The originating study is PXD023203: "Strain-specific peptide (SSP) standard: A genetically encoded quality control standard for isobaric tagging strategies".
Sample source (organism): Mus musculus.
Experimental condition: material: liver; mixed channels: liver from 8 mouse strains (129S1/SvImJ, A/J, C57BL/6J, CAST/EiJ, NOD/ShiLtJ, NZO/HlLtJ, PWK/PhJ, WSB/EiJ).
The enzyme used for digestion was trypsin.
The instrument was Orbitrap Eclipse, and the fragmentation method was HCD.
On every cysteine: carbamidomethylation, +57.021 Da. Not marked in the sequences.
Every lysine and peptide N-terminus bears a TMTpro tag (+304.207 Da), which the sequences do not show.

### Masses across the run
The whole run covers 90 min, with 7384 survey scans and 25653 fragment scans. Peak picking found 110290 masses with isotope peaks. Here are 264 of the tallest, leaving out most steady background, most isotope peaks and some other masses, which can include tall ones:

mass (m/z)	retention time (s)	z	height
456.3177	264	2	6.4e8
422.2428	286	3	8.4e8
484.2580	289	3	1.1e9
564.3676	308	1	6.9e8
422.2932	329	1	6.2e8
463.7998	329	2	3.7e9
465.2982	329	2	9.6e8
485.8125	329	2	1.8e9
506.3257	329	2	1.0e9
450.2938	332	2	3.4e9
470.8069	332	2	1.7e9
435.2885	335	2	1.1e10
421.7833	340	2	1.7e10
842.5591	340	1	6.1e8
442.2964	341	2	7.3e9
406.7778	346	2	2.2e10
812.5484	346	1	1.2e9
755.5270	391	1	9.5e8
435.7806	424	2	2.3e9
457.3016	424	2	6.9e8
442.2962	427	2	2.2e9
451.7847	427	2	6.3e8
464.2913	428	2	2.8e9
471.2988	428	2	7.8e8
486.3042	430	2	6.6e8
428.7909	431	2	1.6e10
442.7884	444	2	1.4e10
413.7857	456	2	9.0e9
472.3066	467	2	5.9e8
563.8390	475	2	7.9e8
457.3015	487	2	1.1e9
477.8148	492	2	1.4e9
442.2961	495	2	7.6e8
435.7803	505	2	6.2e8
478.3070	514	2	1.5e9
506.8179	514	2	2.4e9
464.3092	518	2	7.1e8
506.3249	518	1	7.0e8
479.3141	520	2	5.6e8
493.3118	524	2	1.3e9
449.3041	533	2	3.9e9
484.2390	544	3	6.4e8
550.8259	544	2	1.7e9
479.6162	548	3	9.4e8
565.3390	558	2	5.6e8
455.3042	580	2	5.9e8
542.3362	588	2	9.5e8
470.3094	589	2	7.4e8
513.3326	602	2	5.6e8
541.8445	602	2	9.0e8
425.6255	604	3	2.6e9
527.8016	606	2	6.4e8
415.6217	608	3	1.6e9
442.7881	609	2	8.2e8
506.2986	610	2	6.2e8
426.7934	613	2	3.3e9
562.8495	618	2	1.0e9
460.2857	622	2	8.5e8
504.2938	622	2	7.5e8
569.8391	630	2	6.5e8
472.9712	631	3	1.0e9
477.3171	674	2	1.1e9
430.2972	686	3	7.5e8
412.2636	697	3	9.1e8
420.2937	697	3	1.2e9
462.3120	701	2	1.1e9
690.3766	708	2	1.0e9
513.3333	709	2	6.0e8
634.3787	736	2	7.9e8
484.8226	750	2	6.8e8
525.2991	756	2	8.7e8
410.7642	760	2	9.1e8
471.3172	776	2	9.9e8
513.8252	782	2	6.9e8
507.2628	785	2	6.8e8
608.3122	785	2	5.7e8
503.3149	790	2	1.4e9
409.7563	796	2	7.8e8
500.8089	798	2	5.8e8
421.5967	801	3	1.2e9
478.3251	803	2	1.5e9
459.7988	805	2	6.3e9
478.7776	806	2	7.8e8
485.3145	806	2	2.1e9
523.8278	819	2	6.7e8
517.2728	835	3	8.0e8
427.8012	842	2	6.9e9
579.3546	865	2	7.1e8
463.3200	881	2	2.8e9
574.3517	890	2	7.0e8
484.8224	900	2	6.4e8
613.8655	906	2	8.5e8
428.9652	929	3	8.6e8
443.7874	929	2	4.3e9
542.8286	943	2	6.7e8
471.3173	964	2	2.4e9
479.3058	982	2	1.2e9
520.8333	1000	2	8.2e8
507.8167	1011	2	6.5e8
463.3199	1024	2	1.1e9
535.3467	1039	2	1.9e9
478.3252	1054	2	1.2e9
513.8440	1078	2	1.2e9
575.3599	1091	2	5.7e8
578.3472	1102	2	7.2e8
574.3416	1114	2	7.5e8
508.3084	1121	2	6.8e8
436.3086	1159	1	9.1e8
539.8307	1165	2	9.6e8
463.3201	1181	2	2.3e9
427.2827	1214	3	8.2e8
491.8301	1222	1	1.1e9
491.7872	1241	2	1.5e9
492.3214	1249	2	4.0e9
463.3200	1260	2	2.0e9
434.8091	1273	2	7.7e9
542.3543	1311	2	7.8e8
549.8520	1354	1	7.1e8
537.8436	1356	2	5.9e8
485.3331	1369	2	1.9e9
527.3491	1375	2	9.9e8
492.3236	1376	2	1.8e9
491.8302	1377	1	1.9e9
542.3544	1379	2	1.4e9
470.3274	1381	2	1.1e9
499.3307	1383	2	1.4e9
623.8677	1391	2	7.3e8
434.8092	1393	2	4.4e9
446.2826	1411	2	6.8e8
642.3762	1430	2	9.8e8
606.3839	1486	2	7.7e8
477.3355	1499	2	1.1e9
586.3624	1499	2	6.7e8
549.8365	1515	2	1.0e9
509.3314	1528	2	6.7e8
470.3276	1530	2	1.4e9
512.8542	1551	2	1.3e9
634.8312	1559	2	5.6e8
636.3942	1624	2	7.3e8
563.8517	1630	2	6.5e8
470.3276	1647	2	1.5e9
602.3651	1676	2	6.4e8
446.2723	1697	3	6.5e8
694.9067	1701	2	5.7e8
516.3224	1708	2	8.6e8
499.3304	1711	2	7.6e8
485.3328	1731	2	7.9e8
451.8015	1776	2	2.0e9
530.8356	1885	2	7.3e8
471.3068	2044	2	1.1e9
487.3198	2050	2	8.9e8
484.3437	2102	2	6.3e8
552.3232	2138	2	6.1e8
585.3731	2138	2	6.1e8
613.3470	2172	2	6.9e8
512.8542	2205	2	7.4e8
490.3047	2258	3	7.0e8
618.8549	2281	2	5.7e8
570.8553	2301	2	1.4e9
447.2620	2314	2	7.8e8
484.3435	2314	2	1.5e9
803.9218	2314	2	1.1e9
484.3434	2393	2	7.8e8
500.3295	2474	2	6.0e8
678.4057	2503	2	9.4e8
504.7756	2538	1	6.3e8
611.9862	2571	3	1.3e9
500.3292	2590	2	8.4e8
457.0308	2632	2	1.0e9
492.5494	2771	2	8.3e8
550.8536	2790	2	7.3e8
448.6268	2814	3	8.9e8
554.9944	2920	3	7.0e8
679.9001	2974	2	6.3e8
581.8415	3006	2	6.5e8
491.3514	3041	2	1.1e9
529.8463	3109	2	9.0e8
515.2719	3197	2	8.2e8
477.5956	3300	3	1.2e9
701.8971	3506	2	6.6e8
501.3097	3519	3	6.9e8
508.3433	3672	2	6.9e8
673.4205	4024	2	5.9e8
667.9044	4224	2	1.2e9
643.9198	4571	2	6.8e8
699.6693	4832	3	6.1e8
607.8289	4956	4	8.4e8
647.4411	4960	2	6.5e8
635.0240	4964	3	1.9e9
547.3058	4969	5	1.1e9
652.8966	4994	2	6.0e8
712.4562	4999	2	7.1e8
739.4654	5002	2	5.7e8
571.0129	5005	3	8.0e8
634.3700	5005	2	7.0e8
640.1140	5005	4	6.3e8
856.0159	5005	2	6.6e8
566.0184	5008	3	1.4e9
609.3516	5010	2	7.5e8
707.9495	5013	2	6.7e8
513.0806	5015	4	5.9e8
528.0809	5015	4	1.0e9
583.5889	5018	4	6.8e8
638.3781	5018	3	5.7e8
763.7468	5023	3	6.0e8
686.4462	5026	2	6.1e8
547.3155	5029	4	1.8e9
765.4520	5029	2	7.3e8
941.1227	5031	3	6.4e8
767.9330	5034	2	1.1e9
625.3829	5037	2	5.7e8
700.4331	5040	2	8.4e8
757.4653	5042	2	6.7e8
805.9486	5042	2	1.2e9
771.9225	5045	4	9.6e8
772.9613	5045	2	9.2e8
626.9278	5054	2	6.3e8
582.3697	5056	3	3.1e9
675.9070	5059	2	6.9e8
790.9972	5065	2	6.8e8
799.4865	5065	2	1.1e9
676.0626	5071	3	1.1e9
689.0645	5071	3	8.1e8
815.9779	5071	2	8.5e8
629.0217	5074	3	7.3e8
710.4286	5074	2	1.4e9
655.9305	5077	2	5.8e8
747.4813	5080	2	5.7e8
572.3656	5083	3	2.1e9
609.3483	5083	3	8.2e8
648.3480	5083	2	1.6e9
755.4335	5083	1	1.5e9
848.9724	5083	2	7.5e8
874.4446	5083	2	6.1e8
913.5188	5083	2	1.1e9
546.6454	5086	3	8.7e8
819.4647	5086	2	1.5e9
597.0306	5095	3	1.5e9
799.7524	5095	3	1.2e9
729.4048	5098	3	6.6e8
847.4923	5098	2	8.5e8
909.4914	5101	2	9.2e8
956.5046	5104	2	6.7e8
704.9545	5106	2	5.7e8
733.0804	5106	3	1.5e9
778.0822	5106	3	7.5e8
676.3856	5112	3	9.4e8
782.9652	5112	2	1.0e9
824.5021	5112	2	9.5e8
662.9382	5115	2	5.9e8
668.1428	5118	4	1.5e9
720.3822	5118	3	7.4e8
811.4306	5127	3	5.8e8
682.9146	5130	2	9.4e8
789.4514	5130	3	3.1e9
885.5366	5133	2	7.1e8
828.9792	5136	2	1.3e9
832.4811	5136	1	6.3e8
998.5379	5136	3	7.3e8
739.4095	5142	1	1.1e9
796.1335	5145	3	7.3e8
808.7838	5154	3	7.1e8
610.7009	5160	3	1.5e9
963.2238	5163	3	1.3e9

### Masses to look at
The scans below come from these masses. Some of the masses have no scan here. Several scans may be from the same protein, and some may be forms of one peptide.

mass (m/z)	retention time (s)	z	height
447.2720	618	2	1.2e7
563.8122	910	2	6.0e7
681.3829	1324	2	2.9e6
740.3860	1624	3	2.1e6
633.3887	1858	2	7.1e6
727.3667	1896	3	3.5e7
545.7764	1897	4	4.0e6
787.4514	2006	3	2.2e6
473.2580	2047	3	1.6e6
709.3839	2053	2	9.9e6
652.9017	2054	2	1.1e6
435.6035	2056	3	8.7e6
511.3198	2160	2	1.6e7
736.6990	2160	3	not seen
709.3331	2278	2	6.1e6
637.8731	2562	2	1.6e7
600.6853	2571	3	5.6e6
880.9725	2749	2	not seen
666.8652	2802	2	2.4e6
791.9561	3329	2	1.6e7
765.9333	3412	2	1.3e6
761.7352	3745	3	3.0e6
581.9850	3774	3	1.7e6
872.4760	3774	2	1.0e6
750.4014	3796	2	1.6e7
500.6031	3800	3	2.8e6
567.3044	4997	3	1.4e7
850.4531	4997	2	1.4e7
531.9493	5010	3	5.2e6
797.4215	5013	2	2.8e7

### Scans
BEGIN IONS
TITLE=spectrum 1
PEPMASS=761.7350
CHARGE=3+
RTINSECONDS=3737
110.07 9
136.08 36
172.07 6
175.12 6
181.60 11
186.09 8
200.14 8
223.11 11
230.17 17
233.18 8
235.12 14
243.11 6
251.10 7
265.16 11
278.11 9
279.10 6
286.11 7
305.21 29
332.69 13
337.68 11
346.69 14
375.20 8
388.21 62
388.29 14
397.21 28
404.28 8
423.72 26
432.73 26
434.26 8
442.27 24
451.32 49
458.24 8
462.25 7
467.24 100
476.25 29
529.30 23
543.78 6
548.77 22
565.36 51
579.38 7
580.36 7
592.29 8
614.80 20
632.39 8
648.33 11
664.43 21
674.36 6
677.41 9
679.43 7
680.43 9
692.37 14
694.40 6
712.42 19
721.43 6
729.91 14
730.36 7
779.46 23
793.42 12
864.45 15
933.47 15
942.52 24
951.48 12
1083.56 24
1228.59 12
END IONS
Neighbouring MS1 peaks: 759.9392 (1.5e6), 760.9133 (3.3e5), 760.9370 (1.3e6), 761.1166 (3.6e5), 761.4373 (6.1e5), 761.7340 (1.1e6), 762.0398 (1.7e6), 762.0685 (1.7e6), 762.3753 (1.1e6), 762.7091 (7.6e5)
Top hit: HSYTASYNIYDVNK [almost certain]
Source protein: Dipeptidyl peptidase 4 (Dpp4, P28843)
Matched peaks:
110.07 imm H
136.08 imm Y
223.11 internal SY-CO
251.10 internal SY
265.16 b(2)++
278.11 internal YN
279.10 internal YD
305.21 intact tag
337.68 b(3)-H2O++
346.69 b(3)++
388.21 b(4)-H2O++
397.21 b(4)++
423.72 b(5)-H2O++
432.73 b(5)++
442.27 b(1)
451.32 y(1)
467.24 b(6)-H2O++
476.25 b(6)++
529.30 b(2)
548.77 b(7)-H2O++
565.36 y(2)
614.80 b(8)++
664.43 y(3)
674.36 b(3)-H2O
692.37 b(3)
779.46 y(4)
793.42 b(4)
864.45 b(5)
933.47 b(6)-H2O
942.52 y(5)
951.48 b(6)
1228.59 b(8)

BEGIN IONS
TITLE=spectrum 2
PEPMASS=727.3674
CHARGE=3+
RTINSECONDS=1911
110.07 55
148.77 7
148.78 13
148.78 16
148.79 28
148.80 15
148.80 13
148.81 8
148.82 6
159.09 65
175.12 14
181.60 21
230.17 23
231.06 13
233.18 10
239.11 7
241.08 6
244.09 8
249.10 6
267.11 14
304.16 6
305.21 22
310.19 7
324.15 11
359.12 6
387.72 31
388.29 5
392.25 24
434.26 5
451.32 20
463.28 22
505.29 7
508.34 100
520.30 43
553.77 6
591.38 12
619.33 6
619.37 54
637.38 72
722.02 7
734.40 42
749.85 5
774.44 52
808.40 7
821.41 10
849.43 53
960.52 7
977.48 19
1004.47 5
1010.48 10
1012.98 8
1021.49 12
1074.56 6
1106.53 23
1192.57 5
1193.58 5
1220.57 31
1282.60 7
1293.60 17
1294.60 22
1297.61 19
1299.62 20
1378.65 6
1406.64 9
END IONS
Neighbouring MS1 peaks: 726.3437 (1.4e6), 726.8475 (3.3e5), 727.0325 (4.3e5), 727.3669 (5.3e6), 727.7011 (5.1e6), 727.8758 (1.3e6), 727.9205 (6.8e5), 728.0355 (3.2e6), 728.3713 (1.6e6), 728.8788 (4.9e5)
Top hit: SAGVDDQENWHEGK [almost certain]
Source protein: Cytosol aminopeptidase (Lap3, Q9CPY7)
Matched peaks:
110.07 imm H
159.09 imm W
231.06 internal DD
239.11 internal HE-CO
244.09 internal DQ
249.10 internal HE-H2O
267.11 internal HE
305.21 intact tag
310.19 y(3)-H2O++
324.15 internal WH
359.12 internal DDQ
387.72 y(4)++
392.25 b(1)
451.32 y(1)
463.28 b(2)
508.34 y(2)
520.30 b(3)
591.38 a(4)
619.37 b(4)
637.38 y(3)
734.40 b(5)
774.44 y(4)
849.43 b(6)
960.52 y(5)
977.48 b(7)
1074.56 y(6)
1106.53 b(8)
1192.57 a(9)
1193.58 a(9) isotope
1220.57 b(9)
1378.65 a(10)
1406.64 b(10)

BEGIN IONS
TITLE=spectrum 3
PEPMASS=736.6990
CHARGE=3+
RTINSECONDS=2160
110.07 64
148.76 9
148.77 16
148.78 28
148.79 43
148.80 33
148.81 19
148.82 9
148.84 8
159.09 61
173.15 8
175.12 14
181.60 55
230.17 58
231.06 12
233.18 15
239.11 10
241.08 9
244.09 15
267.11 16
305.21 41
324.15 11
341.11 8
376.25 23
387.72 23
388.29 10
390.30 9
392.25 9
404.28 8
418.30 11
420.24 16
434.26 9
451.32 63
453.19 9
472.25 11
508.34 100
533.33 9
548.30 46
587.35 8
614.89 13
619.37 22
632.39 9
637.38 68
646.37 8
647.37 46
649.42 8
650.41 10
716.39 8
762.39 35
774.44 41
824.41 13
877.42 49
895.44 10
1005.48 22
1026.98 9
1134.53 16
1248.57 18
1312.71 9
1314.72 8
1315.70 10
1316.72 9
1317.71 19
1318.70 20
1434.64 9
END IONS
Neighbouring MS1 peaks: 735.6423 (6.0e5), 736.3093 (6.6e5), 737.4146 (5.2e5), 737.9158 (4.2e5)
Compared with scan 2, this peptide measures about 27.99 Da heavier. Recurring here: scan 2's y(1), y(2), y(3), y(4) and y(4)++. Moved by the same mass: that scan's b(1) to 420.24, b(3) to 548.30, b(4) to 647.37, b(5) to 762.39, b(6) to 877.42.
Top hit: S[Formyl]AGVDDQENWHEGK [highly likely]
Source protein: Cytosol aminopeptidase (Lap3, Q9CPY7)
Matched peaks:
110.07 imm H
159.09 imm W
231.06 internal DD
239.11 internal HE-CO
244.09 internal DQ
267.11 internal HE
305.21 intact tag
324.15 internal WH
387.72 y(4)++
392.25 a(1)
420.24 b(1)
451.32 y(1)
453.19 internal WHE
472.25 y(5)-NH3++
508.34 y(2)
548.30 b(3)
619.37 y(3)-H2O
637.38 y(3)
647.37 b(4)
762.39 b(5)
774.44 y(4)
877.42 b(6)
1005.48 b(7)
1134.53 b(8)
1248.57 b(9)
1434.64 b(10)

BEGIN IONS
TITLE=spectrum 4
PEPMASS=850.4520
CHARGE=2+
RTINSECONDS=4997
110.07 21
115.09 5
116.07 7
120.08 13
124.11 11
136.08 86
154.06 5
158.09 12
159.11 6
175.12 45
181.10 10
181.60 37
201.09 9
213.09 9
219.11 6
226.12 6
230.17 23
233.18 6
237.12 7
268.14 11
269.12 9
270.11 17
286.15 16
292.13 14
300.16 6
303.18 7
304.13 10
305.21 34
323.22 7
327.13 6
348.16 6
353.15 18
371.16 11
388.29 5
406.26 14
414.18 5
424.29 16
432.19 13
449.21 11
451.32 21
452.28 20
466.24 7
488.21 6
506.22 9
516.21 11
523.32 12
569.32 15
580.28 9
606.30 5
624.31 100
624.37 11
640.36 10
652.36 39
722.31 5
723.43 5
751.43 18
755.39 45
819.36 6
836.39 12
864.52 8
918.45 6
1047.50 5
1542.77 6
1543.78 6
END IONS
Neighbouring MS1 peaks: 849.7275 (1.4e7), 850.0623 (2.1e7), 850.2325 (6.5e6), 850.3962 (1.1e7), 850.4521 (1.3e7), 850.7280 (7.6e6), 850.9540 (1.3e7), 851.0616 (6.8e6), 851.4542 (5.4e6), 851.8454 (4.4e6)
Top hit: FAEVLPDGTYQR [almost certain]
Source protein: Peroxisomal acyl-coenzyme A oxidase 2 (Acox2, Q9QXD1)
Matched peaks:
120.08 imm F
136.08 imm Y
158.09 y(1)-NH3
175.12 y(1)
201.09 internal AE
213.09 internal PD
270.11 internal PDG
286.15 y(2)-NH3
292.13 internal YQ
300.16 internal AEV
303.18 y(2)
305.21 intact tag
371.16 internal PDGT
424.29 a(1)
449.21 y(3)-NH3
452.28 b(1)
466.24 y(3)
523.32 b(2)
606.30 y(5)-H2O
624.31 y(5)
624.37 a(3)
652.36 b(3)
722.31 y(6)-NH3
723.43 a(4)
751.43 b(4)
819.36 y(7)-NH3
836.39 y(7)
864.52 b(5)

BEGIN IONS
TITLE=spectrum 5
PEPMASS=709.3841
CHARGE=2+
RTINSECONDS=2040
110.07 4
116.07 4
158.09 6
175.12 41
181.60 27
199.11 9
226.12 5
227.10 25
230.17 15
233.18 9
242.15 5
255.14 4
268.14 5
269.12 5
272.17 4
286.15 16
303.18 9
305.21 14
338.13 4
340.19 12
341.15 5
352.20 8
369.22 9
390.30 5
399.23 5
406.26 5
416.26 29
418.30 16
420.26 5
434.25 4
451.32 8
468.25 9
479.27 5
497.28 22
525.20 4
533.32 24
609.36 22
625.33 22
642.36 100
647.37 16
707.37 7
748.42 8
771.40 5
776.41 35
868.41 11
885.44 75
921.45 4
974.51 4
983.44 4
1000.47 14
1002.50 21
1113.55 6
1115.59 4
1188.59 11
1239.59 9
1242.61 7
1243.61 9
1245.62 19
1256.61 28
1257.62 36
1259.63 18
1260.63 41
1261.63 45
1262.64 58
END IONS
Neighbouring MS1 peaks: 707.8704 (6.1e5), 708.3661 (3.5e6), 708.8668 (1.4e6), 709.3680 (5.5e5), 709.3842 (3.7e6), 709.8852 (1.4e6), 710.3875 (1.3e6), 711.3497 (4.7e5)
Top hit: LDNEPEIQR [almost certain]
Source protein: Peroxisomal acyl-coenzyme A oxidase 2 (Acox2, Q9QXD1)
Matched peaks:
158.09 y(1)-NH3
175.12 y(1)
199.11 internal EP-CO
227.10 internal EP
242.15 internal IQ
286.15 y(2)-NH3
303.18 y(2)
305.21 intact tag
340.19 internal PEI
341.15 internal NEP
390.30 a(1)
399.23 y(3)-NH3
416.26 y(3)
418.30 b(1)
468.25 internal PEIQ
533.32 b(2)
625.33 y(5)-NH3
642.36 y(5)
647.37 b(3)
748.42 a(4)
771.40 y(6)
776.41 b(4)
868.41 y(7)-NH3
885.44 y(7)
974.51 a(6)
983.44 y(8)-NH3
1000.47 y(8)
1002.50 b(6)
1115.59 b(7)

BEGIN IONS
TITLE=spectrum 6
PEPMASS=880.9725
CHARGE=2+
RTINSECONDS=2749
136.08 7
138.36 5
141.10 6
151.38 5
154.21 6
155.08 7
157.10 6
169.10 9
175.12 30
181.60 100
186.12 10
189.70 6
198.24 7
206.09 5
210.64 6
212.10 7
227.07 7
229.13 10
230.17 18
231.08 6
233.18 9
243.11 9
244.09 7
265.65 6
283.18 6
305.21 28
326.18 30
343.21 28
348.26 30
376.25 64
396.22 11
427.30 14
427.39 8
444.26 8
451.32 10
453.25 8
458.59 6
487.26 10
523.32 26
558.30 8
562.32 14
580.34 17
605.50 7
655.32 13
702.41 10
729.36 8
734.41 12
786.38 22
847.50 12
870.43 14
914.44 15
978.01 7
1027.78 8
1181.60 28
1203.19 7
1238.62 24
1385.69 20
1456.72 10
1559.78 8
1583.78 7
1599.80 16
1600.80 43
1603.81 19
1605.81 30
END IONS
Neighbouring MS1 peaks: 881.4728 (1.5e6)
Top hit: AFGPGLQGGNAGSPAR [almost certain]
Source protein: Filamin-A (Flna, Q8BTM8)
Matched peaks:
141.10 internal PA-CO
155.08 internal GP
169.10 internal PA
175.12 y(1)
212.10 internal GPG
229.13 y(2)-NH3
243.11 internal QGG
305.21 intact tag
326.18 y(3)-NH3
343.21 y(3)
348.26 a(1)
376.25 b(1)
396.22 internal PGLQ
453.25 internal PGLQG
487.26 y(5)
523.32 b(2)
558.30 y(6)
580.34 b(3)
655.32 y(7)-NH3
729.36 y(8)
734.41 b(5)
786.38 y(9)
847.50 b(6)
914.44 y(10)
1181.60 y(13)
1238.62 y(14)
1385.69 y(15)

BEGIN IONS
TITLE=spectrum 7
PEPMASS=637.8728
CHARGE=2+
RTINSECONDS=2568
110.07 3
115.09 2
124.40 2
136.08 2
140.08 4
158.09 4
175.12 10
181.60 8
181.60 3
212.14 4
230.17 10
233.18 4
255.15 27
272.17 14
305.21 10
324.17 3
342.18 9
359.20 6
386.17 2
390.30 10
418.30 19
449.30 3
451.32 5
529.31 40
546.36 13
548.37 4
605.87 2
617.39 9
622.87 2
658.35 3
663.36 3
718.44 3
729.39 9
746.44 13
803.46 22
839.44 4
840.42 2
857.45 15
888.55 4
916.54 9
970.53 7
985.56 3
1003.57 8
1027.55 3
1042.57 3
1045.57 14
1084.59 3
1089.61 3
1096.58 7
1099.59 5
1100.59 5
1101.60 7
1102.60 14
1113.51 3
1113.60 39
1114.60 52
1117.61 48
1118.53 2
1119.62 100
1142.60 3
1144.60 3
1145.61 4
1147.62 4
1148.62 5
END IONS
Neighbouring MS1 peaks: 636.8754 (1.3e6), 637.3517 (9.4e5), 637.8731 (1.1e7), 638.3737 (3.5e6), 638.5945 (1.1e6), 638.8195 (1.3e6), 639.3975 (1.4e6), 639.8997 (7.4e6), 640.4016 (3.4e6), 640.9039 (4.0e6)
Top hit: LQAEGLSPR [almost certain]
Source protein: Carbonyl reductase [NADPH] 1 (Cbr1, P48758) (or a close relative)
Matched peaks:
158.09 y(1)-NH3
175.12 y(1)
255.15 y(2)-NH3
272.17 y(2)
305.21 intact tag
342.18 y(3)-NH3
359.20 y(3)
386.17 internal QAEG
390.30 a(1)
418.30 b(1)
529.31 y(5)
546.36 b(2)
617.39 b(3)
658.35 y(6)
718.44 a(4)
729.39 y(7)
746.44 b(4)
803.46 b(5)
839.44 y(8)-H2O
840.42 y(8)-NH3
857.45 y(8)
888.55 a(6)
916.54 b(6)
985.56 b(7)-H2O
1003.57 b(7)

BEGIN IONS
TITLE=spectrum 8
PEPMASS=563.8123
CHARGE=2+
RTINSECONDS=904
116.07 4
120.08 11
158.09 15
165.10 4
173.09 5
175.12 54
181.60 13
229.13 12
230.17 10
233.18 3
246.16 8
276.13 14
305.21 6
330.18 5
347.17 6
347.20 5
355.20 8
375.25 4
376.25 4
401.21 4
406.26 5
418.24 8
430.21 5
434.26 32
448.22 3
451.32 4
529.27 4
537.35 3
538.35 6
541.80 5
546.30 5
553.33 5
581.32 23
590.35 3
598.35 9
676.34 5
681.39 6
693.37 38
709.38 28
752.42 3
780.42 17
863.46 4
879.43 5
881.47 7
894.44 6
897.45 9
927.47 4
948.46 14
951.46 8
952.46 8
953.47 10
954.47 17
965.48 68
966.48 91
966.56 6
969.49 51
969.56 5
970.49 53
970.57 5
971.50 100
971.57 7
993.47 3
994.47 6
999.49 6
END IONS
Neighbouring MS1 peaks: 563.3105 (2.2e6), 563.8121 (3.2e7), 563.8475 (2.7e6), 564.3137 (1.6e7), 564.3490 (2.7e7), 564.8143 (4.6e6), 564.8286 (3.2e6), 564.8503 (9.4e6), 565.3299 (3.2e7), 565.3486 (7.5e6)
Top hit: EFQATAR [almost certain]
Source protein: Medium-chain specific acyl-CoA dehydrogenase, mitochondrial (Acadm, P45952)
Matched peaks:
120.08 imm F
158.09 y(1)-NH3
175.12 y(1)
229.13 y(2)-NH3
246.16 y(2)
305.21 intact tag
330.18 y(3)-NH3
347.17 internal FQA
347.20 y(3)
401.21 y(4)-NH3
406.26 a(1)
418.24 y(4)
434.26 b(1)
448.22 internal FQAT
529.27 y(5)-NH3
546.30 y(5)
553.33 a(2)
581.32 b(2)
676.34 y(6)-NH3
681.39 a(3)
693.37 y(6)
709.38 b(3)
752.42 a(4)
780.42 b(4)
863.46 b(5)-H2O
881.47 b(5)

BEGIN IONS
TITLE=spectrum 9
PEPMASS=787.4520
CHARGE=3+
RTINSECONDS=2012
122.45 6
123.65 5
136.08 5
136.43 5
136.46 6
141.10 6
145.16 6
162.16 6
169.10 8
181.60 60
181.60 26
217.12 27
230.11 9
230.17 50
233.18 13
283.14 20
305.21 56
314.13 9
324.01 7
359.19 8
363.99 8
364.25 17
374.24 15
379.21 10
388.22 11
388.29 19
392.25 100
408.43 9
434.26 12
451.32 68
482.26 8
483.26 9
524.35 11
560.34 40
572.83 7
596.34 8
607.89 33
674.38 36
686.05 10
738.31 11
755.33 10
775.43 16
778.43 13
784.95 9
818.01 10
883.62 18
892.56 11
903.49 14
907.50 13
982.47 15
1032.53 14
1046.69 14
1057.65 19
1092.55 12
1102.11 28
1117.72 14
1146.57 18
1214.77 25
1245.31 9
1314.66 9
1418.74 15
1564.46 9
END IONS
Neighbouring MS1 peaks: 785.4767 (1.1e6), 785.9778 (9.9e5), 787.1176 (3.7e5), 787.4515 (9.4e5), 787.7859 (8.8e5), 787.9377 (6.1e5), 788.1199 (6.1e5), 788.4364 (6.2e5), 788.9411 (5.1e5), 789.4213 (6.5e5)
Top hit: SPANTQENPAYKK [almost certain]
Source protein: Peroxisomal acyl-coenzyme A oxidase 2 (Acox2, Q9QXD1)
Matched peaks:
136.08 imm Y
141.10 internal PA-CO
169.10 internal PA
230.11 internal TQ
283.14 internal PAN
305.21 intact tag
364.25 a(1)
392.25 b(1)
451.32 y(1)
560.34 b(3)
607.89 y(5)++
674.38 b(4)
775.43 b(5)
784.95 y(8)-NH3++
883.62 y(2)
903.49 b(6)
1032.53 b(7)
1046.69 y(3)
1117.72 y(4)
1146.57 b(8)
1214.77 y(5)
1314.66 b(10)

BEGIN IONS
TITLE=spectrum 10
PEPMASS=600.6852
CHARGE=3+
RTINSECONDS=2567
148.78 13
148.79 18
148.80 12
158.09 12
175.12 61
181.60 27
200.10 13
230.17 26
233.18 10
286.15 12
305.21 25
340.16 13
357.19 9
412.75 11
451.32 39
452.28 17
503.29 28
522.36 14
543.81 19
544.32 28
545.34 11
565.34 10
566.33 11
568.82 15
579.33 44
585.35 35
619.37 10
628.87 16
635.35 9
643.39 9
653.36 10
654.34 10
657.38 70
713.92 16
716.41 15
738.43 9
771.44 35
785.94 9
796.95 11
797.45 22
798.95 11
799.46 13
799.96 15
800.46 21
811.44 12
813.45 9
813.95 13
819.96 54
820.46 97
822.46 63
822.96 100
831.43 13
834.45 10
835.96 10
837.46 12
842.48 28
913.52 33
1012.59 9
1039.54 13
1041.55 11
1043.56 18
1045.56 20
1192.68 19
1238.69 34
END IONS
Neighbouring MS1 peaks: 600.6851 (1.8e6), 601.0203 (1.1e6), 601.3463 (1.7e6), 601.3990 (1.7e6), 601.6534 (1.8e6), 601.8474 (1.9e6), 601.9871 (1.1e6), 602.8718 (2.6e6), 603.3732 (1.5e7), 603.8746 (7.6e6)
Top hit: TRPT[Formyl]VAAGAVGLAQR [highly likely]
Source protein: Medium-chain specific acyl-CoA dehydrogenase, mitochondrial (Acadm, P45952)
Matched peaks:
158.09 y(1)-NH3
175.12 y(1)
200.10 internal AAG
286.15 y(2)-NH3
305.21 intact tag
357.19 y(3)-NH3
543.81 b(8)++
544.32 y(5)
545.34 b(2)-NH3
579.33 b(9)++
628.87 b(10)++
643.39 y(6)
657.38 b(11)++
713.92 b(12)++
771.44 y(8)
842.48 y(9)
913.52 y(10)
1012.59 y(11)
1238.69 y(13)

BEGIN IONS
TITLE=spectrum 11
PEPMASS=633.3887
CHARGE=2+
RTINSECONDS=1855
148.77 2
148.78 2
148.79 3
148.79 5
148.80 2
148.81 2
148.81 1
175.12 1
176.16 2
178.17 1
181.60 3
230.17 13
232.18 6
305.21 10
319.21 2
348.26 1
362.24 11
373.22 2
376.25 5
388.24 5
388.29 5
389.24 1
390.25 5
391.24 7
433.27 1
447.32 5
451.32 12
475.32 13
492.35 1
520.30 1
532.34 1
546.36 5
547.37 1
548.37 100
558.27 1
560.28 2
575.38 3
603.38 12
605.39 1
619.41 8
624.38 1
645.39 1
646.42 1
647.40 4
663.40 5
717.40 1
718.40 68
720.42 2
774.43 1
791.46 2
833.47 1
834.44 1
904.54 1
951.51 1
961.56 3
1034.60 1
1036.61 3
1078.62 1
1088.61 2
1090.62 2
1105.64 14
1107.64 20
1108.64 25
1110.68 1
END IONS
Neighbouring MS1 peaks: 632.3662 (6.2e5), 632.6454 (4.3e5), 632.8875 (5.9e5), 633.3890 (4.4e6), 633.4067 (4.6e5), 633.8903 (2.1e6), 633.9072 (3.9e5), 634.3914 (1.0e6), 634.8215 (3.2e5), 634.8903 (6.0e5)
Top hit: GLGADPK [about even]; alternatively GGLADPK [less likely]
Matched peaks for the first candidate:
305.21 intact tag
362.24 b(1)
447.32 a(2)
451.32 y(1)
475.32 b(2)
532.34 b(3)
548.37 y(2)
575.38 a(4)
603.38 b(4)
624.38 prec-H2O++
645.39 y(3)-H2O
663.40 y(3)
717.40 y(4)-NH3
718.40 b(5)
774.43 y(5)-NH3
791.46 y(5)
904.54 y(6)

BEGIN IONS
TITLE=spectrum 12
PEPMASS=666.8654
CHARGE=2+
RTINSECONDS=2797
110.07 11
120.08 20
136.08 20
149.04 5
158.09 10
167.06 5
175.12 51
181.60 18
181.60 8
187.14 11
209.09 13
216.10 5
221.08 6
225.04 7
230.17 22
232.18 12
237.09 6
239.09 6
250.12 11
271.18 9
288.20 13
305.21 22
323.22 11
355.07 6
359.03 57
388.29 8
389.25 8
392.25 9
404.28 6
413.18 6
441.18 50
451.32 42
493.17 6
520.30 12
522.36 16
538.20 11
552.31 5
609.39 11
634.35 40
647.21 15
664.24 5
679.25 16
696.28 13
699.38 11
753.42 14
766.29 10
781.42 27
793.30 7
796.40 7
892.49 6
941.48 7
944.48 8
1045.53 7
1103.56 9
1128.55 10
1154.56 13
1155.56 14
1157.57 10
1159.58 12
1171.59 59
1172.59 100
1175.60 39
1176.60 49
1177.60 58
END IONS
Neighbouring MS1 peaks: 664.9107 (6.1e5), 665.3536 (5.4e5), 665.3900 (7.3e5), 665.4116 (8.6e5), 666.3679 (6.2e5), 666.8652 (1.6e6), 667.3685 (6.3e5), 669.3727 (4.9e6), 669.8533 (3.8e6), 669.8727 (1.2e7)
Top hit: SQNFYTLR [almost certain]
Source protein: Immunity-related GTPase family M protein 1 (Irgm1, Q60766)
Matched peaks:
120.08 imm F
136.08 imm Y
158.09 y(1)-NH3
175.12 y(1)
271.18 y(2)-NH3
288.20 y(2)
305.21 intact tag
389.25 y(3)
392.25 b(1)
520.30 b(2)
552.31 y(4)
634.35 b(3)
699.38 y(5)
753.42 a(4)
781.42 b(4)
796.40 y(6)-NH3
941.48 y(7)
944.48 b(5)
1045.53 b(6)

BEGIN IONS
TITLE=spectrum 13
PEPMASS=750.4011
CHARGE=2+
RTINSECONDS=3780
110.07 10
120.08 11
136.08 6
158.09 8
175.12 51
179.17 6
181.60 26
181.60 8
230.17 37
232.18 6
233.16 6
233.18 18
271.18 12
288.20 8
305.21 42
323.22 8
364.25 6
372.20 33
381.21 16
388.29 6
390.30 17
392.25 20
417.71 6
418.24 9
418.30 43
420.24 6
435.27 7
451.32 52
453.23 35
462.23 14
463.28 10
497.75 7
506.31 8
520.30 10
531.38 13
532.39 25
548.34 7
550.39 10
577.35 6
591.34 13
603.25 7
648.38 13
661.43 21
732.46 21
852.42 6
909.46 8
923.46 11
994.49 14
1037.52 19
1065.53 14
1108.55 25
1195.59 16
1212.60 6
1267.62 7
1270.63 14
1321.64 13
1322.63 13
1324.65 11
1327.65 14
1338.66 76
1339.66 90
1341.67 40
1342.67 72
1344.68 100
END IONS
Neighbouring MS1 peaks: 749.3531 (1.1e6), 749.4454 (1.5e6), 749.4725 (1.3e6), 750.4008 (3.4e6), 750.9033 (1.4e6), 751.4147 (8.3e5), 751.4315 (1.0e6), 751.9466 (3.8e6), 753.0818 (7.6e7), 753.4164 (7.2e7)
Top hit: SAGACTAAAFLR [almost certain]
Source protein: Cytosol aminopeptidase (Lap3, Q9CPY7)
Matched peaks:
120.08 imm F
158.09 y(1)-NH3
175.12 y(1)
271.18 y(2)-NH3
288.20 y(2)
305.21 intact tag
364.25 a(1)
392.25 b(1)
418.24 y(3)-NH3
435.27 y(3)
463.28 b(2)
506.31 y(4)
520.30 b(3)
577.35 y(5)
591.34 b(4)
648.38 y(6)
852.42 b(6)
909.46 y(8)
923.46 b(7)
994.49 b(8)
1037.52 y(10)
1065.53 b(9)
1108.55 y(11)
1212.60 b(10)

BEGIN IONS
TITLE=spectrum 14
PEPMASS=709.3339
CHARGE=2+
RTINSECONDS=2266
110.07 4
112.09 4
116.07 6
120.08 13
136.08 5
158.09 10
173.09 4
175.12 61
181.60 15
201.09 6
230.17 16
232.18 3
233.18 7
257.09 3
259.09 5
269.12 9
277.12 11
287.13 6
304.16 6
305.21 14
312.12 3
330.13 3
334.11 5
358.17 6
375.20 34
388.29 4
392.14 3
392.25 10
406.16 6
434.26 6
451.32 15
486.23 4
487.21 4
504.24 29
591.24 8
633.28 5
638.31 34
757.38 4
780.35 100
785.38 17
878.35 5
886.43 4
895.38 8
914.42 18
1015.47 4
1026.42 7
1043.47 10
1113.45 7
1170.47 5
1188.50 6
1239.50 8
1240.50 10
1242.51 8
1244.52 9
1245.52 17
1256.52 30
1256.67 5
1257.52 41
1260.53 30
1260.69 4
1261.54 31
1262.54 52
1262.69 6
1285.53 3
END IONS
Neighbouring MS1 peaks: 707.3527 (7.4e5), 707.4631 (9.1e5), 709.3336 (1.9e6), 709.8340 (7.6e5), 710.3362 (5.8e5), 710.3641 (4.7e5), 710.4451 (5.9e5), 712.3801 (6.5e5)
Top hit: SMDFEEAER [almost certain]
Source protein: Thioredoxin-like protein 1 (Txnl1, Q8CDN6)
Matched peaks:
112.09 imm R-NH3
120.08 imm F
158.09 y(1)-NH3
173.09 internal EA-CO
175.12 y(1)
201.09 internal EA
259.09 internal EE
277.12 internal FE
287.13 y(2)-NH3
304.16 y(2)
305.21 intact tag
312.12 internal EEA-H2O
330.13 internal EEA
358.17 y(3)-NH3
375.20 y(3)
392.14 internal DFE
392.25 b(1)
406.16 internal FEE
486.23 y(4)-H2O
487.21 y(4)-NH3
504.24 y(4)
633.28 y(5)
638.31 b(3)
757.38 a(4)
780.35 y(6)
785.38 b(4)
878.35 y(7)-NH3
886.43 a(5)
895.38 y(7)
914.42 b(5)
1015.47 a(6)
1026.42 y(8)
1043.47 b(6)

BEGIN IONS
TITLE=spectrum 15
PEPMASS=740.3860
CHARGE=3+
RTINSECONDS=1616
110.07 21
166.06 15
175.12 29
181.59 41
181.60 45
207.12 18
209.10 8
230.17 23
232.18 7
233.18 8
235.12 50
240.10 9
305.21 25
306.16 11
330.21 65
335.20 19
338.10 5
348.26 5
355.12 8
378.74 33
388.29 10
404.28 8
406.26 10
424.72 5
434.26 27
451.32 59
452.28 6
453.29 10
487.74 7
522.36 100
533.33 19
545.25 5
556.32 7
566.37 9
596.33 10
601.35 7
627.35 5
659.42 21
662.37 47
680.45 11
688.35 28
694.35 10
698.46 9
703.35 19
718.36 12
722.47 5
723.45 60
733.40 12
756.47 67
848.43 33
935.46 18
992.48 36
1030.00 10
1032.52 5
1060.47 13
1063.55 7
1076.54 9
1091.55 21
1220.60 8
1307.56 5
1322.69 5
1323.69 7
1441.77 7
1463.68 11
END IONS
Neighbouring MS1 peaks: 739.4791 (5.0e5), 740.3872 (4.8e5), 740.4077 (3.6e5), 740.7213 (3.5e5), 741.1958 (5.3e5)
Top hit: EVEADSGVEQDPHAK [almost certain]
Source protein: Thioredoxin domain-containing protein 5 (Txndc5, Q91W90)
Matched peaks:
110.07 imm H
207.12 internal PH-CO
209.10 internal HA
235.12 internal PH
305.21 intact tag
306.16 internal PHA
330.21 y(3)++
378.74 y(4)++
406.26 a(1)
434.26 b(1)
451.32 y(1)
522.36 y(2)
533.33 b(2)
659.42 y(3)
662.37 b(3)
733.40 b(4)
756.47 y(4)
848.43 b(5)
935.46 b(6)
992.48 b(7)
1063.55 a(8)
1091.55 b(8)
1220.60 b(9)
1463.68 b(11)

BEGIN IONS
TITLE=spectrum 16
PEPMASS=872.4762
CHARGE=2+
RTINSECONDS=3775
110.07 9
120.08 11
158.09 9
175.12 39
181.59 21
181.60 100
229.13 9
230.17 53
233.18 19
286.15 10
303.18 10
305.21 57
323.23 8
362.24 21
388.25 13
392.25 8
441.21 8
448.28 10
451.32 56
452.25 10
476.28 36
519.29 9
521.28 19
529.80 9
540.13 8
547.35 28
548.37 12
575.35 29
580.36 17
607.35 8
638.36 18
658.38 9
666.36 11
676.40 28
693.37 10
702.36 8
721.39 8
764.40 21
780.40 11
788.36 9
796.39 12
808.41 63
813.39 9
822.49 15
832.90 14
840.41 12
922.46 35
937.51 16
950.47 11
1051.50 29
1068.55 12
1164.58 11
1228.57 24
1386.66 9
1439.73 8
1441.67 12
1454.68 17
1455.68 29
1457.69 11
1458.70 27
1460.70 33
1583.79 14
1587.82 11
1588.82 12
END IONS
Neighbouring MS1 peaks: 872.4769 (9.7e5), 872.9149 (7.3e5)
Top hit: GNVTMDEIEK [almost certain]
Source protein: Phosphatidylcholine translocator ABCB4 (Abcb4, P21440)
Matched peaks:
305.21 intact tag
362.24 b(1)
448.28 a(2)
451.32 y(1)
476.28 b(2)
547.35 a(3)
575.35 b(3)
580.36 y(2)
658.38 b(4)-H2O
676.40 b(4)
822.49 y(4)
922.46 b(6)
937.51 y(5)
1051.50 b(7)
1068.55 y(6)
1164.58 b(8)

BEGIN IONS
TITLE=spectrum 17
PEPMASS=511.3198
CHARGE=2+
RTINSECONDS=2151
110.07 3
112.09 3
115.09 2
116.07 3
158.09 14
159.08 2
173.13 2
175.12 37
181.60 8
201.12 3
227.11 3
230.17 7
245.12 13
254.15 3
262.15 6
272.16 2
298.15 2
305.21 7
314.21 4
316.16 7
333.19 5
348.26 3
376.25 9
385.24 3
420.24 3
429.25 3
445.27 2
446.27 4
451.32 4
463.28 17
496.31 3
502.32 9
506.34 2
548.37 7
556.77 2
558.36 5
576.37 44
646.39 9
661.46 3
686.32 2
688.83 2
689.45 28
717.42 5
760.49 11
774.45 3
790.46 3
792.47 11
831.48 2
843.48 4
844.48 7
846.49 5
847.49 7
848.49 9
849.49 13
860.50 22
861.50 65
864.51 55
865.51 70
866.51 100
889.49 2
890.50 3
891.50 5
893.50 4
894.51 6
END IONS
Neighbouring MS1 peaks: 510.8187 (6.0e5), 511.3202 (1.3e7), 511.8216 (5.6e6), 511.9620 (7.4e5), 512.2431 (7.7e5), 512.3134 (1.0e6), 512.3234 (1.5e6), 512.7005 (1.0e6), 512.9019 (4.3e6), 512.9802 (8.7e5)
Top hit: ASLLASR [highly likely]
Source protein: Bile acid-CoA:amino acid N-acyltransferase (Baat, Q91X34)
Matched peaks:
112.09 imm R-NH3
158.09 y(1)-NH3
175.12 y(1)
245.12 y(2)-NH3
254.15 internal LAS-H2O
262.15 y(2)
272.16 internal LAS
305.21 intact tag
314.21 internal SLL
316.16 y(3)-NH3
333.19 y(3)
348.26 a(1)
376.25 b(1)
385.24 internal SLLA
429.25 y(4)-NH3
445.27 b(2)-H2O
446.27 y(4)
463.28 b(2)
502.32 prec-H2O++
548.37 a(3)
558.36 b(3)-H2O
576.37 b(3)
646.39 y(6)
661.46 a(4)
689.45 b(4)
760.49 b(5)

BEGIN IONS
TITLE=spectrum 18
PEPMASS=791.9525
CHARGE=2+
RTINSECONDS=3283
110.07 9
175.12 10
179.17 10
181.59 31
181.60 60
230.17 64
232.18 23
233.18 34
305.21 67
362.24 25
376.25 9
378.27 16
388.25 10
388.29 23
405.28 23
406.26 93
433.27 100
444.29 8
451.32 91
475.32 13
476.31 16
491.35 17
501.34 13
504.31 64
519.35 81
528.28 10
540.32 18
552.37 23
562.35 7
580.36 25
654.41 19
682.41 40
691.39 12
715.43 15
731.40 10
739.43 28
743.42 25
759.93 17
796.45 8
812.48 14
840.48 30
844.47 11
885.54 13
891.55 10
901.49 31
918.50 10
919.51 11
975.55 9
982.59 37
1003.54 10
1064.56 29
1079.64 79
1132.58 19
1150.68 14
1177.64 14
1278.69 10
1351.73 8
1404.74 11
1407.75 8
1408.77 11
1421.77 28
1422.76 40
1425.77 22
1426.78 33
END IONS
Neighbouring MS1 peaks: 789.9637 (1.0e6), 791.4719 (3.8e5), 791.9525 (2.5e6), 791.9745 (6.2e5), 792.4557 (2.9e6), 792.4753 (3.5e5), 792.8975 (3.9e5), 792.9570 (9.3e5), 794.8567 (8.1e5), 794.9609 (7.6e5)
Top hit: TLYGTYEK [almost certain]
Source protein: Immunity-related GTPase family M protein 1 (Irgm1, Q60766)
Matched peaks:
305.21 intact tag
378.27 a(1)
406.26 b(1)
451.32 y(1)
491.35 a(2)
501.34 b(2)-H2O
519.35 b(2)
562.35 y(2)-H2O
580.36 y(2)
654.41 a(3)
682.41 b(3)
739.43 b(4)
743.42 y(3)
812.48 a(5)
840.48 b(5)
844.47 y(4)
901.49 y(5)
975.55 a(6)
1003.54 b(6)
1064.56 y(6)
1132.58 b(7)
1177.64 y(7)

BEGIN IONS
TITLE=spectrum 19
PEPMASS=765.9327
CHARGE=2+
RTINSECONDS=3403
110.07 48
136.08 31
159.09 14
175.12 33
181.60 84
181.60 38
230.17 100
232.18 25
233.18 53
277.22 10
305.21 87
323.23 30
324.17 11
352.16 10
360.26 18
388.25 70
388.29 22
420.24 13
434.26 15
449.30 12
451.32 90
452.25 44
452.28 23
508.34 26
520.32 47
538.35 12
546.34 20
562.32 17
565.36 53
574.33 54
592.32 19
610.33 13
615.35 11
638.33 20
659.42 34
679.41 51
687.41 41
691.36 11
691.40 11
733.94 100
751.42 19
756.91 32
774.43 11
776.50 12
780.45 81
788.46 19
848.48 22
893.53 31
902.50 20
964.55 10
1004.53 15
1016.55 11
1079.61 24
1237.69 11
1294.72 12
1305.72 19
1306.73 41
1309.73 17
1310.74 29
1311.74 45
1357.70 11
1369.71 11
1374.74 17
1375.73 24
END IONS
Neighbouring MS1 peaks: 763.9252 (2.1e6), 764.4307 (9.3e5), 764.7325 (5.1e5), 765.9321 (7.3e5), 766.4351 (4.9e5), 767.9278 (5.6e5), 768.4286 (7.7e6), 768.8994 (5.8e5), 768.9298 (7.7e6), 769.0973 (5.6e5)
Top hit: M[Oxidation]WITNGGK [almost certain]
Source protein: Medium-chain specific acyl-CoA dehydrogenase, mitochondrial (Acadm, P45952)
Matched peaks:
159.09 imm W
305.21 intact tag
451.32 y(1)
452.25 b(1)
508.34 y(2)
565.36 y(3)
574.33 b(2)-CH4SO
610.33 a(2)
638.33 b(2)
679.41 y(4)
687.41 b(3)-CH4SO
733.94 prec-CH4SO++
751.42 b(3)
780.45 y(5)
788.46 b(4)-CH4SO
893.53 y(6)
902.50 b(5)-CH4SO
1016.55 b(7)-CH4SO
1079.61 y(7)

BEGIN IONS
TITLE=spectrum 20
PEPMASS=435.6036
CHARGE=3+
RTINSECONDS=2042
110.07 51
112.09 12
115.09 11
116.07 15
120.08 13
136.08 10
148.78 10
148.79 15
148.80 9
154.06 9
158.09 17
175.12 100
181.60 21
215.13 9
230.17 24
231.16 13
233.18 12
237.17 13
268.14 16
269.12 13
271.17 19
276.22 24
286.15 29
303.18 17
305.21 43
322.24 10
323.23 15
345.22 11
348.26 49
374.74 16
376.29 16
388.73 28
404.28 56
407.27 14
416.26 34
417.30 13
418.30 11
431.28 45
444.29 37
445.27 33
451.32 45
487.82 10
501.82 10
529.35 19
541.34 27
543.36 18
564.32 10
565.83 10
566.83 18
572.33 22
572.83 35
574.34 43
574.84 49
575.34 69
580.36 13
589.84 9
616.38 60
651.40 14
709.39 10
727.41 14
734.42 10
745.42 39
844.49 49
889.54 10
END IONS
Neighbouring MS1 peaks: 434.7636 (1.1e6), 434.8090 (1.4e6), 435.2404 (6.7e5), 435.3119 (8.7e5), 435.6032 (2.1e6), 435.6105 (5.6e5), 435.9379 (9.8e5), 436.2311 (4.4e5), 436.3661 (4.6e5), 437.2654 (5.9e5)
Top hit: RVESLIQR [almost certain]
Source protein: Peroxisomal acyl-coenzyme A oxidase 2 (Acox2, Q9QXD1)
Matched peaks:
112.09 imm R-NH3
158.09 y(1)-NH3
175.12 y(1)
231.16 b(1)++
286.15 y(2)-NH3
303.18 y(2)
305.21 intact tag
345.22 b(3)++
388.73 b(4)++
416.26 y(3)
445.27 b(5)++
501.82 b(6)++
529.35 y(4)
543.36 b(2)-NH3
616.38 y(5)
727.41 y(6)-H2O
745.42 y(6)
844.49 y(7)
889.54 b(5)

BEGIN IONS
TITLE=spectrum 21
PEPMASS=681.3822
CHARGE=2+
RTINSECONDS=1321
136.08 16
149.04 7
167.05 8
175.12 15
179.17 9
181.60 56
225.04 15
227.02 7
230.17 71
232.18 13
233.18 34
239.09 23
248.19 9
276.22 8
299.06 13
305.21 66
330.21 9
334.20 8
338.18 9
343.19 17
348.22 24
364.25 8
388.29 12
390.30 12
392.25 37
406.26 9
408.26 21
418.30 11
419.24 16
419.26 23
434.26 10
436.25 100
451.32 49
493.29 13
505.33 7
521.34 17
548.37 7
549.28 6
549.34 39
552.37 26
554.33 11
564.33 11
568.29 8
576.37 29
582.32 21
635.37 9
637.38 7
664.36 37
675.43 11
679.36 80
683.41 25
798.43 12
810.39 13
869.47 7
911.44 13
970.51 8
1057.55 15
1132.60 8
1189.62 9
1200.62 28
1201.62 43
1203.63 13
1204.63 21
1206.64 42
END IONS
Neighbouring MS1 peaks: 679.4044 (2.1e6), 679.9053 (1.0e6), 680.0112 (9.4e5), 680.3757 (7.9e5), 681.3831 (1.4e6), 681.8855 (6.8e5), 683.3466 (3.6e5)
Top hit: STADMTK [almost certain]
Source protein: Cytosol aminopeptidase (Lap3, Q9CPY7)
Matched peaks:
305.21 intact tag
364.25 a(1)
392.25 b(1)
451.32 y(1)
493.29 b(2)
552.37 y(2)
564.33 b(3)
679.36 b(4)
683.41 y(3)
798.43 y(4)
810.39 b(5)
869.47 y(5)
911.44 b(6)
970.51 y(6)

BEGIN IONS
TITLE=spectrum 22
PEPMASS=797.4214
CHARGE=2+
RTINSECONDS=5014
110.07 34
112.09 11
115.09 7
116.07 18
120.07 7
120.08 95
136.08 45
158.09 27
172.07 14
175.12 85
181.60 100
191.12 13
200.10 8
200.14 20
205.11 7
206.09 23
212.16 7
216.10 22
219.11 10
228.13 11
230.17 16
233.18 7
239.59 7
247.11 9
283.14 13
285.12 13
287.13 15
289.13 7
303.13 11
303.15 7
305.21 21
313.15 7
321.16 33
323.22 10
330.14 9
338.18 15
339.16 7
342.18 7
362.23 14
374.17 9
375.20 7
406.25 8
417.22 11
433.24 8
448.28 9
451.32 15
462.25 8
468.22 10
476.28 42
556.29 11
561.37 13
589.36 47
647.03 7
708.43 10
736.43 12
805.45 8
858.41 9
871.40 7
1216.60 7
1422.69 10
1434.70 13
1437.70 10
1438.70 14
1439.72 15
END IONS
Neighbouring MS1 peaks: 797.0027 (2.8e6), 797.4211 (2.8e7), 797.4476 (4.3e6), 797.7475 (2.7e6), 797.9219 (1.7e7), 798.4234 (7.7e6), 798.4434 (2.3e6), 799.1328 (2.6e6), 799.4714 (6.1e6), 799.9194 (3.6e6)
Top hit: GNLFSSQAFYR [almost certain]
Source protein: Bile acid-CoA:amino acid N-acyltransferase (Baat, Q91X34)
Matched peaks:
112.09 imm R-NH3
120.08 imm F
136.08 imm Y
158.09 y(1)-NH3
175.12 y(1)
191.12 internal AF-CO
200.10 internal QA
200.14 internal NL-CO
216.10 internal SQ
219.11 internal AF
228.13 internal NL
285.12 internal SSQ-H2O
287.13 internal SQA
303.13 internal SSQ
305.21 intact tag
321.16 y(2)-NH3
338.18 y(2)
362.23 b(1)
374.17 internal SSQA
375.20 internal NLF
448.28 a(2)
468.22 y(3)-NH3
476.28 b(2)
556.29 y(4)
561.37 a(3)
589.36 b(3)
708.43 a(4)
736.43 b(4)
805.45 b(5)-H2O
858.41 y(7)

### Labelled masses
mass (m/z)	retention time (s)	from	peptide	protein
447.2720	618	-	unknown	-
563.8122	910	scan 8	EFQATAR	Acadm
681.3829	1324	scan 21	STADMTK	Lap3
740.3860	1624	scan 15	EVEADSGVEQDPHAK	Txndc5
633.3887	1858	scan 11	GLGADPK (only a guess)	-
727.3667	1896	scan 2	SAGVDDQENWHEGK	Lap3
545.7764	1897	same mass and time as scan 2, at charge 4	SAGVDDQENWHEGK	Lap3
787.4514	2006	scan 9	SPANTQENPAYKK	Acox2
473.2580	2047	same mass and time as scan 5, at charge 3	LDNEPEIQR	Acox2
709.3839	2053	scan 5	LDNEPEIQR	Acox2
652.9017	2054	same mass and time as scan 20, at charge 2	RVESLIQR	Acox2
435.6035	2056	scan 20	RVESLIQR	Acox2
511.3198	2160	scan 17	ASLLASR	Baat
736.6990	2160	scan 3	S[Formyl]AGVDDQENWHEGK	Lap3
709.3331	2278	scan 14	SMDFEEAER	Txnl1
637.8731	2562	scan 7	LQAEGLSPR	Cbr1 (or a close relative)
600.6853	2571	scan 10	TRPT[Formyl]VAAGAVGLAQR	Acadm
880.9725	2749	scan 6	AFGPGLQGGNAGSPAR	Flna
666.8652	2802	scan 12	SQNFYTLR	Irgm1
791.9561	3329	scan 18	TLYGTYEK	Irgm1
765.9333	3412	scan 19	M[Oxidation]WITNGGK	Acadm
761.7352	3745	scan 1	HSYTASYNIYDVNK	Dpp4
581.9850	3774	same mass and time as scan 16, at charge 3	GNVTMDEIEK	Abcb4
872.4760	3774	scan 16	GNVTMDEIEK	Abcb4
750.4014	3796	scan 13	SAGACTAAAFLR	Lap3
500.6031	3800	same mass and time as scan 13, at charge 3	SAGACTAAAFLR	Lap3
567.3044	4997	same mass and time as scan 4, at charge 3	FAEVLPDGTYQR	Acox2
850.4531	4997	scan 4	FAEVLPDGTYQR	Acox2
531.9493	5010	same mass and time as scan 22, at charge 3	GNLFSSQAFYR	Baat
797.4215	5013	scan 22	GNLFSSQAFYR	Baat

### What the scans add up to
- Scans 2, 3, 13 and 21: 3 peptides of Cytosol aminopeptidase (Lap3, Q9CPY7). These scans cover residues 28-34, 105-118 and 458-469 of its 519 residues.
- Scans 4, 5, 9 and 20: 4 peptides of Peroxisomal acyl-coenzyme A oxidase 2 (Acox2, Q9QXD1). These scans cover residues 52-59, 271-282, 562-570 and 656-668 of its 681 residues.
- Scans 8, 10 and 19: 3 peptides of Medium-chain specific acyl-CoA dehydrogenase, mitochondrial (Acadm, P45952). These scans cover residues 47-53, 190-197 and 280-294 of its 421 residues.
- Scans 12 and 18: 2 peptides of Immunity-related GTPase family M protein 1 (Irgm1, Q60766). These scans cover residues 263-270 and 338-345 of its 409 residues.
- Scans 17 and 22: 2 peptides of Bile acid-CoA:amino acid N-acyltransferase (Baat, Q91X34). These scans cover residues 41-51 and 178-184 of its 420 residues.